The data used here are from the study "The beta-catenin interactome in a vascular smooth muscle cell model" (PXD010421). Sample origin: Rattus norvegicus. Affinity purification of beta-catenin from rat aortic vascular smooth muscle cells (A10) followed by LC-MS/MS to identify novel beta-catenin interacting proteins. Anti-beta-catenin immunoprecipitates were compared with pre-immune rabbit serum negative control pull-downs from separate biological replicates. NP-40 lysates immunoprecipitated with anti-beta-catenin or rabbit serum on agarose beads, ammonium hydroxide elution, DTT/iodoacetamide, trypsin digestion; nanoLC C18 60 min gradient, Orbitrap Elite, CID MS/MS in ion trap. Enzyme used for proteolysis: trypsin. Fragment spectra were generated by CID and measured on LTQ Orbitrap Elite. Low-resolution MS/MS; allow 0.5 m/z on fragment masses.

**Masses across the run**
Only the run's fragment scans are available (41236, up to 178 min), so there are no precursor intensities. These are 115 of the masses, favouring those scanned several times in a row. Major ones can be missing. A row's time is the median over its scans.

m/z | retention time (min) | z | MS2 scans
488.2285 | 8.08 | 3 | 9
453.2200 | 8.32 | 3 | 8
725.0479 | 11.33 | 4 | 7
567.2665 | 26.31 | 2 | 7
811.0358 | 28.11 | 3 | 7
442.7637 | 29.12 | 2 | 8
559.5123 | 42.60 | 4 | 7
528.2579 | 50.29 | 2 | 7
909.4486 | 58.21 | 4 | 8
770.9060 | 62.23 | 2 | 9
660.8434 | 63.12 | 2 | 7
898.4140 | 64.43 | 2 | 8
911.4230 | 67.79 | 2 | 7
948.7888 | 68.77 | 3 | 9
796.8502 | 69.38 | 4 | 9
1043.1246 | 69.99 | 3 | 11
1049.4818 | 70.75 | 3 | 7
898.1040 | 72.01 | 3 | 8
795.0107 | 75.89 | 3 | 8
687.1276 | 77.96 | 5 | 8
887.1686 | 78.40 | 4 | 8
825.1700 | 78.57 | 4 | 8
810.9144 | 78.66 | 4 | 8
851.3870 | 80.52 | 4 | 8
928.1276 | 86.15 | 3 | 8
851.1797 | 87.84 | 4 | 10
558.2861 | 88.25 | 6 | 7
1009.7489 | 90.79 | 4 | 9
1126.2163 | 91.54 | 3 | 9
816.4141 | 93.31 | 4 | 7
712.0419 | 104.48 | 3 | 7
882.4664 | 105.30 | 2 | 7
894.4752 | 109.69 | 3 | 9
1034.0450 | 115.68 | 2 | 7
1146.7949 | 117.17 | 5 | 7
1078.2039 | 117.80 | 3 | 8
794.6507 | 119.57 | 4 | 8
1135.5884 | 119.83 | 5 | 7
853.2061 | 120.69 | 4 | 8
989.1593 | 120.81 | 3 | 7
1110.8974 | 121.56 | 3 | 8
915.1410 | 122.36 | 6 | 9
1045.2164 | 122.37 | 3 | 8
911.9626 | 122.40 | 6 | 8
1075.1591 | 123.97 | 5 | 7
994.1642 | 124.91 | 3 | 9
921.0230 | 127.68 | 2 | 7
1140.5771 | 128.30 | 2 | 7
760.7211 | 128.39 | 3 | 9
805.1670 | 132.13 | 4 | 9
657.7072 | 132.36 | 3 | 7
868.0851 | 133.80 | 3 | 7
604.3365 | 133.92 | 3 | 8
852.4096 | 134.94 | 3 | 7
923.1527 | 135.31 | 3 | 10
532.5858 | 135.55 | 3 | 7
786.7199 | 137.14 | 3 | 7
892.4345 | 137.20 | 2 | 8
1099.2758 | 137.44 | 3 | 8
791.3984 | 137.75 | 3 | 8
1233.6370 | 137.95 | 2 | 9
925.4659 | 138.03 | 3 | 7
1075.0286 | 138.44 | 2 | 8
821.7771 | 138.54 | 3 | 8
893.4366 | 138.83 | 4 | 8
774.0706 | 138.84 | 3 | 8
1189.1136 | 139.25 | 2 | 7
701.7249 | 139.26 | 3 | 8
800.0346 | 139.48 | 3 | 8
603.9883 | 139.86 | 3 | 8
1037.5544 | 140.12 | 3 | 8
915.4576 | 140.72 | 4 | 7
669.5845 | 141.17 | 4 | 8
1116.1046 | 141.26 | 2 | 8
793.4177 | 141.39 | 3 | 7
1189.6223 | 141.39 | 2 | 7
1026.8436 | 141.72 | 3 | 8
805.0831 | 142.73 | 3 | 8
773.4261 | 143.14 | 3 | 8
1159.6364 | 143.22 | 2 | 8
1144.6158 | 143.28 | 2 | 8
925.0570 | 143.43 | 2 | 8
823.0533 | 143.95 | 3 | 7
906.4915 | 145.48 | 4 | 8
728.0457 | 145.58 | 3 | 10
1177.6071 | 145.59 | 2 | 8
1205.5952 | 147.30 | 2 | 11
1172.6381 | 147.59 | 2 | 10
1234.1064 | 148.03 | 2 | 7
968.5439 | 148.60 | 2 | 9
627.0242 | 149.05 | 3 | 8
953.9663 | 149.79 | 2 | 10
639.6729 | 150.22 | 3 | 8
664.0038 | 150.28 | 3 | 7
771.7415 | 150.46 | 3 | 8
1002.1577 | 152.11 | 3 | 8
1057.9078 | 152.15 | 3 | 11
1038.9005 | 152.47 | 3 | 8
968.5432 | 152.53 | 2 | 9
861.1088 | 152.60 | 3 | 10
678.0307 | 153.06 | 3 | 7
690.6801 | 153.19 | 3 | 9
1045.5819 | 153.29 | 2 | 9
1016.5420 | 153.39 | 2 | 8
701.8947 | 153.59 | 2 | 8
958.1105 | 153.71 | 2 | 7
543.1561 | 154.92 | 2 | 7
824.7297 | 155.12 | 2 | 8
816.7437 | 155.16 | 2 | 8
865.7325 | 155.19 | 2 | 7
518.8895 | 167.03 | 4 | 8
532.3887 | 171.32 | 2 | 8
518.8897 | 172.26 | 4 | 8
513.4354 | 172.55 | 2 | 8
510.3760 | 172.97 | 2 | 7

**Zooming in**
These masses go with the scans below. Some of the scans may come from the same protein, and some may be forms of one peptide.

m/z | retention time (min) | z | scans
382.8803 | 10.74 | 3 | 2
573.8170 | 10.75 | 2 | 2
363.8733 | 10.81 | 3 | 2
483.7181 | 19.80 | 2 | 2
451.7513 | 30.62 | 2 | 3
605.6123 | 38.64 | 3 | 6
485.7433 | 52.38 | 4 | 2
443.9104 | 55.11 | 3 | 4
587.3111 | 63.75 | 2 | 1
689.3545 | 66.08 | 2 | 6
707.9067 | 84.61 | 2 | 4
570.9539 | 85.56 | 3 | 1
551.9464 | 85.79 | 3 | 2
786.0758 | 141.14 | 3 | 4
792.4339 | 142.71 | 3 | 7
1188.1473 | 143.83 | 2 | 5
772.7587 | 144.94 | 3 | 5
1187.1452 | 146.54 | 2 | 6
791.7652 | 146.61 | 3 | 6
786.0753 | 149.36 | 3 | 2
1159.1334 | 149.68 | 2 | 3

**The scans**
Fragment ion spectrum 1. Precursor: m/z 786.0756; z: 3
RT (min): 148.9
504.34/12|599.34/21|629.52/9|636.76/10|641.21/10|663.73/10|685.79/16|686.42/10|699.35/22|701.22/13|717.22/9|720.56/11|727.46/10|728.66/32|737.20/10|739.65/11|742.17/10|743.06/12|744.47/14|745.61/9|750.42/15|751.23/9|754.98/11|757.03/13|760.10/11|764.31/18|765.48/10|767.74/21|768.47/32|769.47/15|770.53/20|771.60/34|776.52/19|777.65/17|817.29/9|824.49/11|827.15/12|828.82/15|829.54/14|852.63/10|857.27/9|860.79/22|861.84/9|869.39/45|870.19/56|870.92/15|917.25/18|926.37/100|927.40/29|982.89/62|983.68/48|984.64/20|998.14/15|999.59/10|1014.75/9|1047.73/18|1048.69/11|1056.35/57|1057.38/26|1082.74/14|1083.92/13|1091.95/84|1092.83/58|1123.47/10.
Putative IDs: none found

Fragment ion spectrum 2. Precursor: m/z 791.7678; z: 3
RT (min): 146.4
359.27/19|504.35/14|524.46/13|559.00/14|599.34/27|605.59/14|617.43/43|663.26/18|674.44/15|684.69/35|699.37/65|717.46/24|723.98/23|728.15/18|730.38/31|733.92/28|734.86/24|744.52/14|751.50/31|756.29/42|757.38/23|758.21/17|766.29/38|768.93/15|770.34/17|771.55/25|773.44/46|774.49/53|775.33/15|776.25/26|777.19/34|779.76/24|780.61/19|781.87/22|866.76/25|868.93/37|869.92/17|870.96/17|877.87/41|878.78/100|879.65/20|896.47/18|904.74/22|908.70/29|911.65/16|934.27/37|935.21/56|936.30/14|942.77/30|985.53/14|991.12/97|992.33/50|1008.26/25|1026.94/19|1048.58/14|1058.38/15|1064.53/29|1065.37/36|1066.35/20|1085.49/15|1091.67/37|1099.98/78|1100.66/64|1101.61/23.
Putative IDs:
1. TAAFLLPILSQIYADGPGE(+57.02)ALR [uncertain]
2. TAAFLLPILSQIYAD(+57.02)GPGEALR [outside chance]
From: RNA helicase (Ddx3x, D4ADE8), if the peptide is right
Identified fragments, taking the likeliest candidate: y3+ = 359.27, b5+ = 504.35, b6-H2O+ = 599.34, b6+ = 617.43, y6+ = 699.37, y13++ = 717.46, y7+ = 756.29, y7+ 13C = 757.38, y16++ = 878.78, b19++ = 1008.26, y19++ = 1065.37, b21++ = 1099.98

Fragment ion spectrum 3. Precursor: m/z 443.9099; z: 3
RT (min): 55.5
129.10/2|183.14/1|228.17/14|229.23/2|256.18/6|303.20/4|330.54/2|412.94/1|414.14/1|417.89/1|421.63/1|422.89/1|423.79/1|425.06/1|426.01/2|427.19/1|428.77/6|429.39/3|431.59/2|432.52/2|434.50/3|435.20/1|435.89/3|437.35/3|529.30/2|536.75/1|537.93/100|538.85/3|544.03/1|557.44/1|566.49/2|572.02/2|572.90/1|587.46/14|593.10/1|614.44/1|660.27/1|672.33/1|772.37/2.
Putative IDs:
1. (+57.02)-VVWVEELDKR [uncertain]
2. (+57.02)-VVWVEEIDKR [uncertain]
From: RNA helicase (Ddx3x, D4ADE8)
Identified fragments, taking the likeliest candidate: a2+ = 228.17, b2+ = 256.18, y2+ = 303.20, y7-H2O++ = 435.89, y8++ = 537.93, y9++ = 587.46

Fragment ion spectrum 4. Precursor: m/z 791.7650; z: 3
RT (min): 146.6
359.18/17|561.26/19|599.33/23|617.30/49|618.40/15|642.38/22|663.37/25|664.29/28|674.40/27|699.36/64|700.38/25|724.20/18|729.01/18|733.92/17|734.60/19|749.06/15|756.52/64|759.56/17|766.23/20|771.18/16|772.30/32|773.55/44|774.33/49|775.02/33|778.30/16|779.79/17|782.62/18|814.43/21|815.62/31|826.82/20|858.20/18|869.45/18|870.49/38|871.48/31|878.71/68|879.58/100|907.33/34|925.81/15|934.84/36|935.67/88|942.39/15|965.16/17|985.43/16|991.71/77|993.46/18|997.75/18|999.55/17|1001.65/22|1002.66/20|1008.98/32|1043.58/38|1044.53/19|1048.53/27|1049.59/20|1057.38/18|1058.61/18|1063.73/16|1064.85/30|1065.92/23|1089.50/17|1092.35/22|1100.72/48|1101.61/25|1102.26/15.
Putative IDs:
1. (+57.02)-TAAFLLPILSQIYADGPGEALR [favoured]
From: RNA helicase (Ddx3x, D4ADE8), if the peptide is right
Identified fragments: y3+ = 359.18, b5+ = 561.26, y6+ = 642.38, b12++ = 663.37, b6+ = 674.40, y7+ = 699.36, y7+ 13C = 700.38, y8+ = 814.43, y17++ = 907.33, b9+ = 997.75, b20++ = 1043.58, y10+ = 1048.53, y10+ 13C = 1049.59

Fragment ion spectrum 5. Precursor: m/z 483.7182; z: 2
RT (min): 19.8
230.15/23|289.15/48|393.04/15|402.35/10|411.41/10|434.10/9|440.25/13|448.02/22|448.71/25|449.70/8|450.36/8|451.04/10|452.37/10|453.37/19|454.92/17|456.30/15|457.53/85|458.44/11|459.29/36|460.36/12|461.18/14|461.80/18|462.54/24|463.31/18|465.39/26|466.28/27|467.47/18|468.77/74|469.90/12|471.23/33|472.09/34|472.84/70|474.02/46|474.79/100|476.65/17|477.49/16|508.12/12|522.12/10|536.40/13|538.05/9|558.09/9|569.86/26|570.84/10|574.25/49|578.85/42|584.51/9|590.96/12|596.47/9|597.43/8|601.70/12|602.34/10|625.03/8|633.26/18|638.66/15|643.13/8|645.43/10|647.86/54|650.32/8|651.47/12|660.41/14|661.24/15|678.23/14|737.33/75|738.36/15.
Putative IDs:
1. (+57.02)-GDYDGIGGR [uncertain]
2. GD(+57.02)YDGIGGR [outside chance]
From: RNA helicase (Ddx3x, D4ADE8), if the peptide is right
Identified fragments, taking the likeliest candidate: b2+ or y5++ = 230.15, y3+ = 289.15, b3+ = 393.04, y4+ = 402.35, y5+ = 459.29, y5+ 13C = 460.36, parent-H2O++ = 474.79, b4+ = 508.12, y6+ = 574.25, b6+ = 678.23, y7+ = 737.33, y7+ 13C = 738.36

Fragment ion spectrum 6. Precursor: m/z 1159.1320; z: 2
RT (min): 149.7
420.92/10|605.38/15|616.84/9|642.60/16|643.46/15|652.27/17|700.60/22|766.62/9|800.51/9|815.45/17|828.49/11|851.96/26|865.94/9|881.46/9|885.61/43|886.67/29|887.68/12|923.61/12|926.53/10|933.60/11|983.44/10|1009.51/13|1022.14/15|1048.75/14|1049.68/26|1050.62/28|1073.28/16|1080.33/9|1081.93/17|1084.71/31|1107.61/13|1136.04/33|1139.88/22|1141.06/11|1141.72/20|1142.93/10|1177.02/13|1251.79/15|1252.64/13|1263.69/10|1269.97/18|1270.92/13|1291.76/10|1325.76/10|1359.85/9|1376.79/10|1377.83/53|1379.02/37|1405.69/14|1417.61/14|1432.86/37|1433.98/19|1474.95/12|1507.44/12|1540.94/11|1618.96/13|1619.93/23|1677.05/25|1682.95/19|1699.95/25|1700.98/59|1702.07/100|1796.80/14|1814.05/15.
Putative IDs:
1. TAAFLLPILSQ(+0.98)IYADGPGEALR [uncertain]
From: RNA helicase (Ddx3x, D4ADE8), if the peptide is right
Identified fragments: y6+ = 642.60, y9+ = 885.61, y9+ 13C = 886.67, y10+ = 1048.75, y20++ = 1073.28, b11-NH3+ = 1139.88, b11-NH3+ 13C = 1141.06, b12-H2O+ = 1251.79, b12-H2O+ 13C = 1252.64, b12+ = 1269.97, b12+ 13C = 1270.92, y13-H2O+ = 1359.85, y13+ = 1377.83, y13+ 13C = 1379.02, b13+ = 1432.86, b13+ 13C = 1433.98, b15+ = 1618.96, y16-H2O+ = 1682.95, y16+ = 1700.98, y17+ = 1814.05

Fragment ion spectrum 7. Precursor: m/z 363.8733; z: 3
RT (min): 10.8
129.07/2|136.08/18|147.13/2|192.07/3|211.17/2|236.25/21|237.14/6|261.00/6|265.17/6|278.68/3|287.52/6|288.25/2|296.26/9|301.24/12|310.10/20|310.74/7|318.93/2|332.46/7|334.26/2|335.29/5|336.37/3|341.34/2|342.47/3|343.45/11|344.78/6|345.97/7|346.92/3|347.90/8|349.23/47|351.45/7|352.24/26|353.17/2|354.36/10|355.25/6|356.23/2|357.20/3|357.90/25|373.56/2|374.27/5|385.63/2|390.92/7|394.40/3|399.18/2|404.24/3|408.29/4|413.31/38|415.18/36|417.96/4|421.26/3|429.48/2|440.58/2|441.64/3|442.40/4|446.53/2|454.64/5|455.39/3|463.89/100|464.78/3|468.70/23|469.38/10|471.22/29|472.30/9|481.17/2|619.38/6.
Putative IDs:
1. YTRPTPVQK [secure]
From: RNA helicase (Ddx3x, D4ADE8)
Identified fragments: imm. Y = 136.08, y1+ = 147.13, y4++ = 236.25, b2+ = 265.17, b5-H2O++ = 301.24, b5++ = 310.10, parent-H2O+++ = 357.90, y3+ = 374.27, y7++ = 413.31, b3+ = 421.26, y8++ = 463.89, y4+ = 471.22, b5+ = 619.38

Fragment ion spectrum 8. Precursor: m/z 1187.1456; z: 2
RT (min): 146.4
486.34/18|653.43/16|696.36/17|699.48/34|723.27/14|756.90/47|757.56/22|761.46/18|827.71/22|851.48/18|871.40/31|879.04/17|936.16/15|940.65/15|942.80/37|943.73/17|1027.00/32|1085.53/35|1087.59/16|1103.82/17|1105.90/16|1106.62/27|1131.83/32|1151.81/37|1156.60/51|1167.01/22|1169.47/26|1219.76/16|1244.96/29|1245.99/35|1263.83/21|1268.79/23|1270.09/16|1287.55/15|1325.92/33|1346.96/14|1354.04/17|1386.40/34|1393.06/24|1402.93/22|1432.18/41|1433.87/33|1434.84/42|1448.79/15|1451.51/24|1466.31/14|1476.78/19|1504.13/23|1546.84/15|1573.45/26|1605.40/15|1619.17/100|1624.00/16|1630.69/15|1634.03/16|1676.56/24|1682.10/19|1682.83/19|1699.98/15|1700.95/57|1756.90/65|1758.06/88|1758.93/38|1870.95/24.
Putative IDs:
1. TAAFLLPILSQIYADGPGE(+57.02)ALR [outside chance]
2. TAAFLLPILSQIYAD(+57.02)GPGEALR [outside chance]
From: RNA helicase (Ddx3x, D4ADE8), if the peptide is right
Identified fragments, taking the likeliest candidate: b5-H2O+ = 486.34, b7-H2O+ = 696.36, y6+ = 699.48, b8+ = 827.71, y8+ = 871.40, y16++ = 879.04, b9+ = 940.65, y9+ = 942.80, y9+ 13C = 943.73, y10-H2O+ = 1087.59, b12+ = 1268.79, y12+ = 1346.96, b13+ = 1432.18, y13+ = 1433.87, y14+ = 1546.84, y16+ = 1756.90, y16+ 13C = 1758.06

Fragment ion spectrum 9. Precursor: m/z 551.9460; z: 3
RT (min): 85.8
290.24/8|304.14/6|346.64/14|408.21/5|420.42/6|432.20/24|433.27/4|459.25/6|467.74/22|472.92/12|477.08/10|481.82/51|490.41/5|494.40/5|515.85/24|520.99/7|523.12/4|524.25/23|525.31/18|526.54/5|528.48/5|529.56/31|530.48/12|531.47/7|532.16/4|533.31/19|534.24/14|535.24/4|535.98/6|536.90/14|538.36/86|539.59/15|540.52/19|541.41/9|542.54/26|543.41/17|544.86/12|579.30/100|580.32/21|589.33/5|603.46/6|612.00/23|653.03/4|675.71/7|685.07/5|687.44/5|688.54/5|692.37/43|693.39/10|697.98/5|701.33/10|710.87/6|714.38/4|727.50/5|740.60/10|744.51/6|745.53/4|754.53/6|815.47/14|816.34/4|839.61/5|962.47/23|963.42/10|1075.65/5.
Putative IDs:
1. KGADSLENFLFQER [secure]
From: a variant or close relative of RNA helicase (Ddx3x, D4ADE8)
Identified fragments: y4++ = 290.24, y2+ = 304.14, y5++ = 346.64, b8++ = 408.21, y6++ = 420.42, y3+ = 432.20, y3+ 13C = 433.27, b5+ = 459.25, b9-H2O++ = 472.92, y7++ = 477.08, b9++ = 481.82, b10-H2O++ = 529.56, b10++ = 538.36, y4+ = 579.30, y4+ 13C = 580.32, y9-H2O++ = 589.33, b11++ = 612.00, y5+ = 692.37, y5+ 13C = 693.39, b7+ = 701.33, b13++ = 740.60, b8+ = 815.47, b8+ 13C = 816.34, b9+ = 962.47, b9+ 13C = 963.42, b10+ = 1075.65

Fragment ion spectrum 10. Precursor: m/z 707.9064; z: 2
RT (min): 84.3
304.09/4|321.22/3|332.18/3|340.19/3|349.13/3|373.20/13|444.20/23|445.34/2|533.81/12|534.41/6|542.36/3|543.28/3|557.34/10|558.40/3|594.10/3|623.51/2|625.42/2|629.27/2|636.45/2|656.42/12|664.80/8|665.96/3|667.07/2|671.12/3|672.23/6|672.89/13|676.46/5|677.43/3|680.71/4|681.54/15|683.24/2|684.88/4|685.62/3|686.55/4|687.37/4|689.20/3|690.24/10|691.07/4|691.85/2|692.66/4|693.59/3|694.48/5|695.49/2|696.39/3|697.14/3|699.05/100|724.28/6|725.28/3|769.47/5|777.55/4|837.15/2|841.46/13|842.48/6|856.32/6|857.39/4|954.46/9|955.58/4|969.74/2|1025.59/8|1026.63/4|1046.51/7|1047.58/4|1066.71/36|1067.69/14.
Putative IDs:
1. (+57.02)-QYPISLVLAPTR [uncertain]
From: RNA helicase (Ddx3x, D4ADE8), if the peptide is right
Identified fragments: a2+ = 321.22, b2-NH3+ = 332.18, b2+ = 349.13, y3+ = 373.20, y4+ = 444.20, y4+ 13C = 445.34, y10++ = 533.81, y5+ = 557.34, y5+ 13C = 558.40, b5-NH3+ = 629.27, y6+ = 656.42, parent-H2O++ = 699.05, y7+ = 769.47, b7-NH3+ = 841.46, b7-NH3+ 13C = 842.48, b8-NH3+ = 954.46, b8-NH3+ 13C = 955.58, b9-NH3+ = 1025.59, b9-NH3+ 13C = 1026.63, y10+ = 1066.71, y10+ 13C = 1067.69

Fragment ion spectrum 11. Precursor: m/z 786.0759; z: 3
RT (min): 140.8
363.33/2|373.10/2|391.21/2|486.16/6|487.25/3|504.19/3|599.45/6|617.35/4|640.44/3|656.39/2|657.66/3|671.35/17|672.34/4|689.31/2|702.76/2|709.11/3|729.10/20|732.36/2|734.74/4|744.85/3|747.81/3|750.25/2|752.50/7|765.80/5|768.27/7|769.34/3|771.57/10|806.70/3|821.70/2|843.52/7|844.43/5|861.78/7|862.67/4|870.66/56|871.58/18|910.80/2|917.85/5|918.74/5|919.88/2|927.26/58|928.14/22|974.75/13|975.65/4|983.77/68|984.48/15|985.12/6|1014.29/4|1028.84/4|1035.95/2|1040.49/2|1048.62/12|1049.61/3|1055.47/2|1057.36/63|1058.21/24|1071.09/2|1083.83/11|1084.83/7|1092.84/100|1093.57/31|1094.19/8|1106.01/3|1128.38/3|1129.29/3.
Putative IDs:
1. TAAFLLPILSQIYTDGPGEALK with a calcium ion in place of two protons (+37.947 Da) (unlocalised) [uncertain]
From: a variant or close relative of RNA helicase (Ddx3x, D4ADE8), if the peptide is right
Identified fragments: b4+ = 391.21, b5+ = 504.19, b6+ = 617.35, y7+ = 671.35, y7+ 13C = 672.34, y16++ = 870.66, y17++ = 927.26, y18-H2O++ = 974.75, y18++ = 983.77, y19++ = 1057.36, y20-H2O++ = 1083.83, y20++ = 1092.84

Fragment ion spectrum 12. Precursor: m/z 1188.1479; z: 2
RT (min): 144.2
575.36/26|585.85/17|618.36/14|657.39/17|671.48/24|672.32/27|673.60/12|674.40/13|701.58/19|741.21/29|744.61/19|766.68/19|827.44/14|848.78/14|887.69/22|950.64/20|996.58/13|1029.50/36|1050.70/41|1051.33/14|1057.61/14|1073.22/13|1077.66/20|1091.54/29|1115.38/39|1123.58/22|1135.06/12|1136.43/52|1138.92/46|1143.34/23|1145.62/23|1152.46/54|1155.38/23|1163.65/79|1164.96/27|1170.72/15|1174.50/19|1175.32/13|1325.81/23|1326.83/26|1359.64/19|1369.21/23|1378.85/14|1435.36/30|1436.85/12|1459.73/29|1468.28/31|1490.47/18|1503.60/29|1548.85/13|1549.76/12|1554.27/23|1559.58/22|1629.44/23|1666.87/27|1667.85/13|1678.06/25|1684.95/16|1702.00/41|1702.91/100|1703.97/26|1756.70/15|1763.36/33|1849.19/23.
Putative IDs:
1. (+57.02)-TAAFLLPILSQIYTDGPGEALK [outside chance]
From: a variant or close relative of RNA helicase (Ddx3x, D4ADE8), if the peptide is right
Identified fragments: y7+ = 671.48, b6+ = 674.40, y9+ = 887.69, y10+ = 1050.70, y11-H2O+ = 1145.62, y11+ = 1163.65, b12+ = 1325.81, y13+ = 1378.85, y16-NH3+ = 1684.95, y16+ = 1702.00

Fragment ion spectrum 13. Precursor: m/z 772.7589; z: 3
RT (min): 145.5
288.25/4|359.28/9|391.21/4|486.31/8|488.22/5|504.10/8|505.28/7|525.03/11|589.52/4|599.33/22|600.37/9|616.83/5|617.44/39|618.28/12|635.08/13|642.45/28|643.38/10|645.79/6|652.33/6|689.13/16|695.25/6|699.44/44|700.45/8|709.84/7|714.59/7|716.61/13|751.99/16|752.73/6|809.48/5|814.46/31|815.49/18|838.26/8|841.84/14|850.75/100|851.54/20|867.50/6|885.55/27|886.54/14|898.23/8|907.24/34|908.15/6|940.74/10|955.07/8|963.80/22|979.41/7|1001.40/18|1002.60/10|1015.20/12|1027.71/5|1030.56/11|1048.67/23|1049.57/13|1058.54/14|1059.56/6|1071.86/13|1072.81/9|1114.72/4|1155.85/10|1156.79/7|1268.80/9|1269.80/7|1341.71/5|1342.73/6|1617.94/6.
Putative IDs:
1. TAAFLLPILSQIYADGPGEALR [secure]
From: RNA helicase (Ddx3x, D4ADE8)
Identified fragments: y2+ = 288.25, y3+ = 359.28, b4+ = 391.21, b5-H2O+ = 486.31, y4+ = 488.22, y10++ = 525.03, a6+ = 589.52, b6-H2O+ = 599.33, b6-H2O+ 13C = 600.37, b6+ = 617.44, b6+ 13C = 618.28, b12++ = 635.08, y6+ = 642.45, y6+ 13C = 643.38, y13++ = 689.13, y7+ = 699.44, y7+ 13C = 700.45, b7+ = 714.59, b13++ = 716.61, b14++ = 751.99, y8+ = 814.46, y8+ 13C = 815.49, b16++ = 838.26, y16++ = 850.75, y9-H2O+ = 867.50, y9+ = 885.55, y17-H2O++ = 898.23, y17++ = 907.24, b9+ = 940.74, y18++ = 963.80, b20++ = 1015.20, b10+ = 1027.71, y10-H2O+ = 1030.56, y10+ = 1048.67, y10+ 13C = 1049.57, b21++ = 1071.86, b11+ = 1155.85, b11+ 13C = 1156.79, b12+ = 1268.80, b12+ 13C = 1269.80, b15+ = 1617.94

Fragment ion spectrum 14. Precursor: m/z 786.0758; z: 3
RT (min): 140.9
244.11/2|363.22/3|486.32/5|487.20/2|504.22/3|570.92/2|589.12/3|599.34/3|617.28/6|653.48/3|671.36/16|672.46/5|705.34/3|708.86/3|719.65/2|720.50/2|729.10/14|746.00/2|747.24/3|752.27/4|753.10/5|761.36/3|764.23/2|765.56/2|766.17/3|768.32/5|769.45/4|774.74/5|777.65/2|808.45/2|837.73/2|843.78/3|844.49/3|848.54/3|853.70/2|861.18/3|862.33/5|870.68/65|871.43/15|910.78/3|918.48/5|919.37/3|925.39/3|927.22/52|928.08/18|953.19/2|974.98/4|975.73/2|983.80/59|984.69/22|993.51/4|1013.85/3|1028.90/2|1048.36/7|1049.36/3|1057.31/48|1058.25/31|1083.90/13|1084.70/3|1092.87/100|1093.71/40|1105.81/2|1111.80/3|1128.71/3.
Putative IDs:
1. TAAFLLPILSQIYTDGPGEALK + a calcium ion in place of two protons (+37.947 Da) (site open) [uncertain]
From: a variant or close relative of RNA helicase (Ddx3x, D4ADE8), if the peptide is right
Identified fragments: b3+ = 244.11, b5-H2O+ = 486.32, b5+ = 504.22, b6-H2O+ = 599.34, b6+ = 617.28, y13++ = 708.86, y14++ = 765.56, y16++ = 870.68, y9+ = 925.39, y17++ = 927.22, y18++ = 983.80, y19++ = 1057.31, y20-H2O++ or y20-NH3++ = 1083.90, y20++ = 1092.87

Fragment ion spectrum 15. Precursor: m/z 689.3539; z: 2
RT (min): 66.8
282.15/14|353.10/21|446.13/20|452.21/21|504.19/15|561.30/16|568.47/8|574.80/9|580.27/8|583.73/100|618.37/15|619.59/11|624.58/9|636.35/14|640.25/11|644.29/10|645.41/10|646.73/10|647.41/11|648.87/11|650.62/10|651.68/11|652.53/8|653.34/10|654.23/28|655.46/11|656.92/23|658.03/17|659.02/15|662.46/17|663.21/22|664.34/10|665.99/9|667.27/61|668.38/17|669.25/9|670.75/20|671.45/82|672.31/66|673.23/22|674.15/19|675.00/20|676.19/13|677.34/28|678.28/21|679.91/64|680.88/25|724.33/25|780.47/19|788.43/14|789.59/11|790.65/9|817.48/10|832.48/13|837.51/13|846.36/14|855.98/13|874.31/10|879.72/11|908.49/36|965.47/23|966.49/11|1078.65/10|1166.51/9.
Putative IDs:
1. E(+57.02)LAVQIYEEAR [outside chance]
2. (+57.02)-ELAVQIYEEAR [outside chance]
From: RNA helicase (Ddx3x, D4ADE8), if the peptide is right
Identified fragments, taking the likeliest candidate: b2-H2O+ = 282.15, b3-H2O+ = 353.10, b4-H2O+ = 452.21, y4+ = 504.19, b5-H2O+ = 580.27, y5+ = 667.27, y5+ 13C = 668.38, parent-H2O++ = 679.91, y6+ = 780.47, b7+ = 874.31, y7+ = 908.49, y9+ = 1078.65

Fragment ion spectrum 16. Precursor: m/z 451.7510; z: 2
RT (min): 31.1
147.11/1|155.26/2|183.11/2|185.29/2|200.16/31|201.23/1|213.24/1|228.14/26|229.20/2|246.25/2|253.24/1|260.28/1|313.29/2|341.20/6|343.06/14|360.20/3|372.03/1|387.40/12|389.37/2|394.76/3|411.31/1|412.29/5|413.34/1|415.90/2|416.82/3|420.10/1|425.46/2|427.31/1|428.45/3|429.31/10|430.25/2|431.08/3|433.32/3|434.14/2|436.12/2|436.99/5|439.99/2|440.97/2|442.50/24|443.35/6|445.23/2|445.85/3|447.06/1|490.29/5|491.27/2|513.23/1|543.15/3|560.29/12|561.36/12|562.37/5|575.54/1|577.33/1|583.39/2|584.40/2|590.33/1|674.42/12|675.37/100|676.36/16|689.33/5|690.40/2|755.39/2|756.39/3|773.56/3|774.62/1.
Putative IDs:
1. (+57.02)-GLDISNVK [probable]
From: RNA helicase (Ddx3x, D4ADE8)
Identified fragments: a2+ = 200.16, b2+ = 228.14, y2+ = 246.25, b3+ = 343.06, y3+ = 360.20, y7++ = 394.76, y4-H2O+ = 429.31, parent-H2O++ = 442.50, y5+ = 560.29, y6+ = 675.37, y6+ 13C = 676.36, b7+ = 756.39

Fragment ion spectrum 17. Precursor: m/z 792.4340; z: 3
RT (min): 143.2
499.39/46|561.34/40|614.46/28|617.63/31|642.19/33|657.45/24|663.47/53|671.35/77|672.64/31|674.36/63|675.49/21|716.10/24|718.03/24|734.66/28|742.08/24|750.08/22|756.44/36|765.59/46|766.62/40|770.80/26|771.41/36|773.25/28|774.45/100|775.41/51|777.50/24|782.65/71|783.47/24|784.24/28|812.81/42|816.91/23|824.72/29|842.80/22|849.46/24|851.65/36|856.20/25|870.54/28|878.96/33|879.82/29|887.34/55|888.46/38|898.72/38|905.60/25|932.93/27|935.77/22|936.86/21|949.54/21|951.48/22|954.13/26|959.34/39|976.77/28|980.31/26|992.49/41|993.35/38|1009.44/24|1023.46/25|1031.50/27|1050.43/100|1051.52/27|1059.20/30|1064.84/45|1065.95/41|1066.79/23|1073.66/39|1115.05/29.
Putative IDs: no confident match

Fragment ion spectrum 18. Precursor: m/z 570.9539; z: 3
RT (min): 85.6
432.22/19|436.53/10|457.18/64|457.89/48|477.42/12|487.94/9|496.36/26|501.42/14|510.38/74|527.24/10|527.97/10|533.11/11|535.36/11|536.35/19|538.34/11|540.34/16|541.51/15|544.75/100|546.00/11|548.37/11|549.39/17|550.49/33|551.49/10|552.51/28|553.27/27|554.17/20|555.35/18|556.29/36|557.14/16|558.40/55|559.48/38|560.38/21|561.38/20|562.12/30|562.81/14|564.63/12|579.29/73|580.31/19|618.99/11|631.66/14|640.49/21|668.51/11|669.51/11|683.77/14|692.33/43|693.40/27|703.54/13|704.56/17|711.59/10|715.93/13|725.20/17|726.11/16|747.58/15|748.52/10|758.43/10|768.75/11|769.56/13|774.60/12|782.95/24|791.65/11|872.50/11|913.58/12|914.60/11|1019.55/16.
Putative IDs:
1. KGADSLE(+57.02)NFLFQER [uncertain]
2. (+57.02)-KGADSLENFLFQER [outside chance]
3. KGAD(+57.02)SLENFLFQER [outside chance]
From: a variant or close relative of RNA helicase (Ddx3x, D4ADE8), if the peptide is right
Identified fragments, taking the likeliest candidate: y3+ = 432.22, y7++ = 477.42, b9++ = 510.38, y4+ = 579.29, y4+ 13C = 580.31, b11++ = 640.49, y5+ = 692.33, b12++ = 704.56, b7+ = 758.43, b8+ = 872.50, b9+ = 1019.55

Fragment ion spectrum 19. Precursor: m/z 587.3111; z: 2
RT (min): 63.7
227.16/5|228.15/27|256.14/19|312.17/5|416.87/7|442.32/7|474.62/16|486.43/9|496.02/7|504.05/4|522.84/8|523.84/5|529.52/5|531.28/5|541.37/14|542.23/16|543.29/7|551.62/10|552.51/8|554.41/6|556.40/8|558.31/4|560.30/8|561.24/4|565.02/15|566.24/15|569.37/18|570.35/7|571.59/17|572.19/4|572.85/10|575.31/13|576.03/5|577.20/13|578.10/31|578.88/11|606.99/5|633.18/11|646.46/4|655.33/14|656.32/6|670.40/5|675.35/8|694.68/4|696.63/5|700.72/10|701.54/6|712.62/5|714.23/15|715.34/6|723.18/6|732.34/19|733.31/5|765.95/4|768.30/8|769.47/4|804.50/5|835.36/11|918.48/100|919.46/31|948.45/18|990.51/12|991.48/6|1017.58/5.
Putative IDs:
1. (+57.02)-VVWVEELDK [uncertain]
2. (+57.02)-VVWVEEIDK [uncertain]
From: RNA helicase (Ddx3x, D4ADE8)
Identified fragments, taking the likeliest candidate: a2+ = 228.15, b2+ = 256.14, b3+ = 442.32, b4+ = 541.37, parent-H2O++ = 578.10, y5+ = 633.18, b5+ = 670.40, y6+ = 732.34, y6+ 13C = 733.31, y7+ = 918.48, y7+ 13C = 919.46, y8+ = 1017.58

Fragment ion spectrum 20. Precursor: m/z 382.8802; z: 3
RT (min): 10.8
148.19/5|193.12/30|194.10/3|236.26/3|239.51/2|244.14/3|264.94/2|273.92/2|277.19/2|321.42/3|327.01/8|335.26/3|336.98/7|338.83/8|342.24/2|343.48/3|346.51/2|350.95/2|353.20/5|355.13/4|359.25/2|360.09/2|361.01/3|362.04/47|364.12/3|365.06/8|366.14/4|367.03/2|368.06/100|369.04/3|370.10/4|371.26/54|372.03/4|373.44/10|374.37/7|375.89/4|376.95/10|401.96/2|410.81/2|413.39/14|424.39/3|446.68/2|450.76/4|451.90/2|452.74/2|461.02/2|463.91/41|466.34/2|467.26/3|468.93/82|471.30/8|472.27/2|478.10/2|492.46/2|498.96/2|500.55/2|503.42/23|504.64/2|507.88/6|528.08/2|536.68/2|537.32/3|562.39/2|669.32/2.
Against scan 7, the neutral mass is about 57.02 Da heavier. Recurring here: that scan's y4+, y4++, y7++ and y8++. Moved by the same mass, divided by the ion's charge: that scan's b3+ to 478.10, b5++ to 338.83.
Putative IDs:
1. (+57.02)-YTRPTPVQK [favoured]
From: RNA helicase (Ddx3x, D4ADE8), if the peptide is right
Identified fragments: a1+ = 193.12, y4++ = 236.26, y6-NH3++ = 327.01, y6++ = 335.26, b5++ = 338.83, parent-H2O+++ = 376.95, y7++ = 413.39, y8++ = 463.91, y4+ = 471.30, y4+ 13C = 472.27, b3+ = 478.10

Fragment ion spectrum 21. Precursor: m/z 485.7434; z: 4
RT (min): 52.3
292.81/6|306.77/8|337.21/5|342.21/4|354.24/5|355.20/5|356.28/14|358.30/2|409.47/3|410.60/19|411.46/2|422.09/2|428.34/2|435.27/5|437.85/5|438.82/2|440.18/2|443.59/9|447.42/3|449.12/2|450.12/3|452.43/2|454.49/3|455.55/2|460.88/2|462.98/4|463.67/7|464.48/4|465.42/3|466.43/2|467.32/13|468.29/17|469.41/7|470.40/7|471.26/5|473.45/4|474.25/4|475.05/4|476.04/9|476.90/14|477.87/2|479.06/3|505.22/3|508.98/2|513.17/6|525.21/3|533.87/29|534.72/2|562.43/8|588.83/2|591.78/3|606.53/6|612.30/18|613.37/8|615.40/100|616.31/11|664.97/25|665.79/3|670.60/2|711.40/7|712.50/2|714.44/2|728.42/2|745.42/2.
Putative IDs:
1. VRPC(+57.02)VVYGGAEIGQQIR with a calcium ion in place of two protons (+37.947 Da) (unlocalised) [probable]
From: RNA helicase (Ddx3x, D4ADE8)
Identified fragments: b5++ = 306.77, b6++ = 356.28, y8++ = 476.90, b4+ = 513.17, y10++ = 533.87, b5+ = 612.30, b5+ 13C = 613.37, y11++ = 615.40, y12++ = 664.97, b6+ = 711.40, b6+ 13C = 712.50

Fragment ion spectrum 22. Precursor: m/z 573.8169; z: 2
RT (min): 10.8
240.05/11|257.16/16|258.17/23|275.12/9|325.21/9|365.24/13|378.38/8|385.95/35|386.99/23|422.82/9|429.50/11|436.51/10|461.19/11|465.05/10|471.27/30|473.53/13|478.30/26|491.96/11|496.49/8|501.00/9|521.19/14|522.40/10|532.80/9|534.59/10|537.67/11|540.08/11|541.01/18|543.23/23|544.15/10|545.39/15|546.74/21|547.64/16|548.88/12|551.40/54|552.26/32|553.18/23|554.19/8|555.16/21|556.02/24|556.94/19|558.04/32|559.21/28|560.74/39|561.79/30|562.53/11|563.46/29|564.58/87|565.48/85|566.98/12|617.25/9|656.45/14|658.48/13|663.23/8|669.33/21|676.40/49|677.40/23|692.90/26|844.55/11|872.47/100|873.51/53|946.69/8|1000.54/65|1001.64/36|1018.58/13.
Compared with scan 7, the neutral mass is about 57.02 Da heavier. Recurring here: that scan's y4+. Shifted by that mass: that scan's b3+ to 478.30, b5+ to 676.40.
Putative IDs:
1. (+57.02)-YTRPTPVQK [uncertain]
From: RNA helicase (Ddx3x, D4ADE8), if the peptide is right
Identified fragments: y2-H2O+ = 257.16, y2-NH3+ = 258.17, y2+ = 275.12, b3-NH3+ = 461.19, y4+ = 471.27, b3+ = 478.30, parent-H2O++ = 564.58, y6+ = 669.33, b5+ = 676.40, b5+ 13C = 677.40, b7+ = 872.47, b7+ 13C = 873.51, b8+ = 1000.54, b8+ 13C = 1001.64

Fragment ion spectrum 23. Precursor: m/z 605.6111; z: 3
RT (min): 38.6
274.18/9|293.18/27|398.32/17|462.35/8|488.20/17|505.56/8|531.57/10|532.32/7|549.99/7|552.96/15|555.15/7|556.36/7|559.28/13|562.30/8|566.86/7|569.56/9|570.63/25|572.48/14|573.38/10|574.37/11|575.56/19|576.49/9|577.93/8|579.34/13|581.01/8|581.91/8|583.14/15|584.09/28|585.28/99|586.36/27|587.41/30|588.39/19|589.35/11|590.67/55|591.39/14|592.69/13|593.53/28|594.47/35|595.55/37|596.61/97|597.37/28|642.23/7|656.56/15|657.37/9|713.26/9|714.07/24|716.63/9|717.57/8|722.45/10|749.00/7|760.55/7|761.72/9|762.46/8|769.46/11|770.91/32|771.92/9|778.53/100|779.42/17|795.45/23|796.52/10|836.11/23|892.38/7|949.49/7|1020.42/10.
Putative IDs:
1. (+57.02)-SDEDDWSKPLPPSER [uncertain]
2. SD(+57.02)EDDWSKPLPPSER [outside chance]
From: RNA helicase (Ddx3x, D4ADE8), if the peptide is right
Identified fragments, taking the likeliest candidate: y5++ = 293.18, y7++ = 398.32, y8++ = 462.35, y4+ = 488.20, b9++ = 559.28, y5+ = 585.28, y5+ 13C = 586.36, y11++ = 656.56, y12++ = 714.07, y13++ = 778.53, y7+ = 795.45, y7+ 13C = 796.52, y14++ = 836.11, b7+ = 892.38, b8+ = 1020.42

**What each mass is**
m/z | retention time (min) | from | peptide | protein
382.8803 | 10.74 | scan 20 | (+57.02)-YTRPTPVQK (uncertain) | Ddx3x, if the peptide is right
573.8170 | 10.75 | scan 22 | (+57.02)-YTRPTPVQK (uncertain) | Ddx3x, if the peptide is right
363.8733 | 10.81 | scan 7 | YTRPTPVQK | Ddx3x
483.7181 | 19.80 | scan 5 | (+57.02)-GDYDGIGGR (uncertain) | Ddx3x, if the peptide is right
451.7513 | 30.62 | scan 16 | (+57.02)-GLDISNVK | Ddx3x
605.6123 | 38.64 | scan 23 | (+57.02)-SDEDDWSKPLPPSER (uncertain) | Ddx3x, if the peptide is right
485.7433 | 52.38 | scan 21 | VRPC(+57.02)VVYGGAEIGQQIR, carrying a calcium ion in place of two protons (+37.947 Da) at an undetermined site | Ddx3x
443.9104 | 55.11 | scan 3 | (+57.02)-VVWVEELDKR (I or L uncertain) | Ddx3x
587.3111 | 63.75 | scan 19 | (+57.02)-VVWVEELDK (I or L uncertain) | Ddx3x
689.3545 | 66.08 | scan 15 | E(+57.02)LAVQIYEEAR (only a guess) | Ddx3x, if the peptide is right
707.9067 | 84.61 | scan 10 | (+57.02)-QYPISLVLAPTR (uncertain) | Ddx3x, if the peptide is right
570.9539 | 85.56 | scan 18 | KGADSLE(+57.02)NFLFQER (only a guess) | a variant or close relative of Ddx3x, if the peptide is right
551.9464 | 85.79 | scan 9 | KGADSLENFLFQER | a variant or close relative of Ddx3x
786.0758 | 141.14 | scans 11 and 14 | TAAFLLPILSQIYTDGPGEALK and a calcium ion in place of two protons (+37.947 Da), position not fixed by the fragments (only a guess) | a variant or close relative of Ddx3x, if the peptide is right
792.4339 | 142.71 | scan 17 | unassigned | -
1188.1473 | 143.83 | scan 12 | (+57.02)-TAAFLLPILSQIYTDGPGEALK (only a guess) | a variant or close relative of Ddx3x, if the peptide is right
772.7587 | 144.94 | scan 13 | TAAFLLPILSQIYADGPGEALR | Ddx3x
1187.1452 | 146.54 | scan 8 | TAAFLLPILSQIYADGPGE(+57.02)ALR (only a guess) | Ddx3x, if the peptide is right
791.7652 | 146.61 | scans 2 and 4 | (+57.02)-TAAFLLPILSQIYADGPGEALR (uncertain) | Ddx3x, if the peptide is right
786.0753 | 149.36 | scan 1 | unassigned | -
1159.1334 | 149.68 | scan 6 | TAAFLLPILSQ(+0.98)IYADGPGEALR (uncertain) | Ddx3x, if the peptide is right

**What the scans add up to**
- Scans 3, 7, 9, 13, 16, 19 and 21: 7 peptides of RNA helicase (Ddx3x, D4ADE8) or of its close relatives. Scans 2, 4, 5, 6, 8, 10, 11, 12, 14, 15, 18, 20, 22 and 23 may belong here too.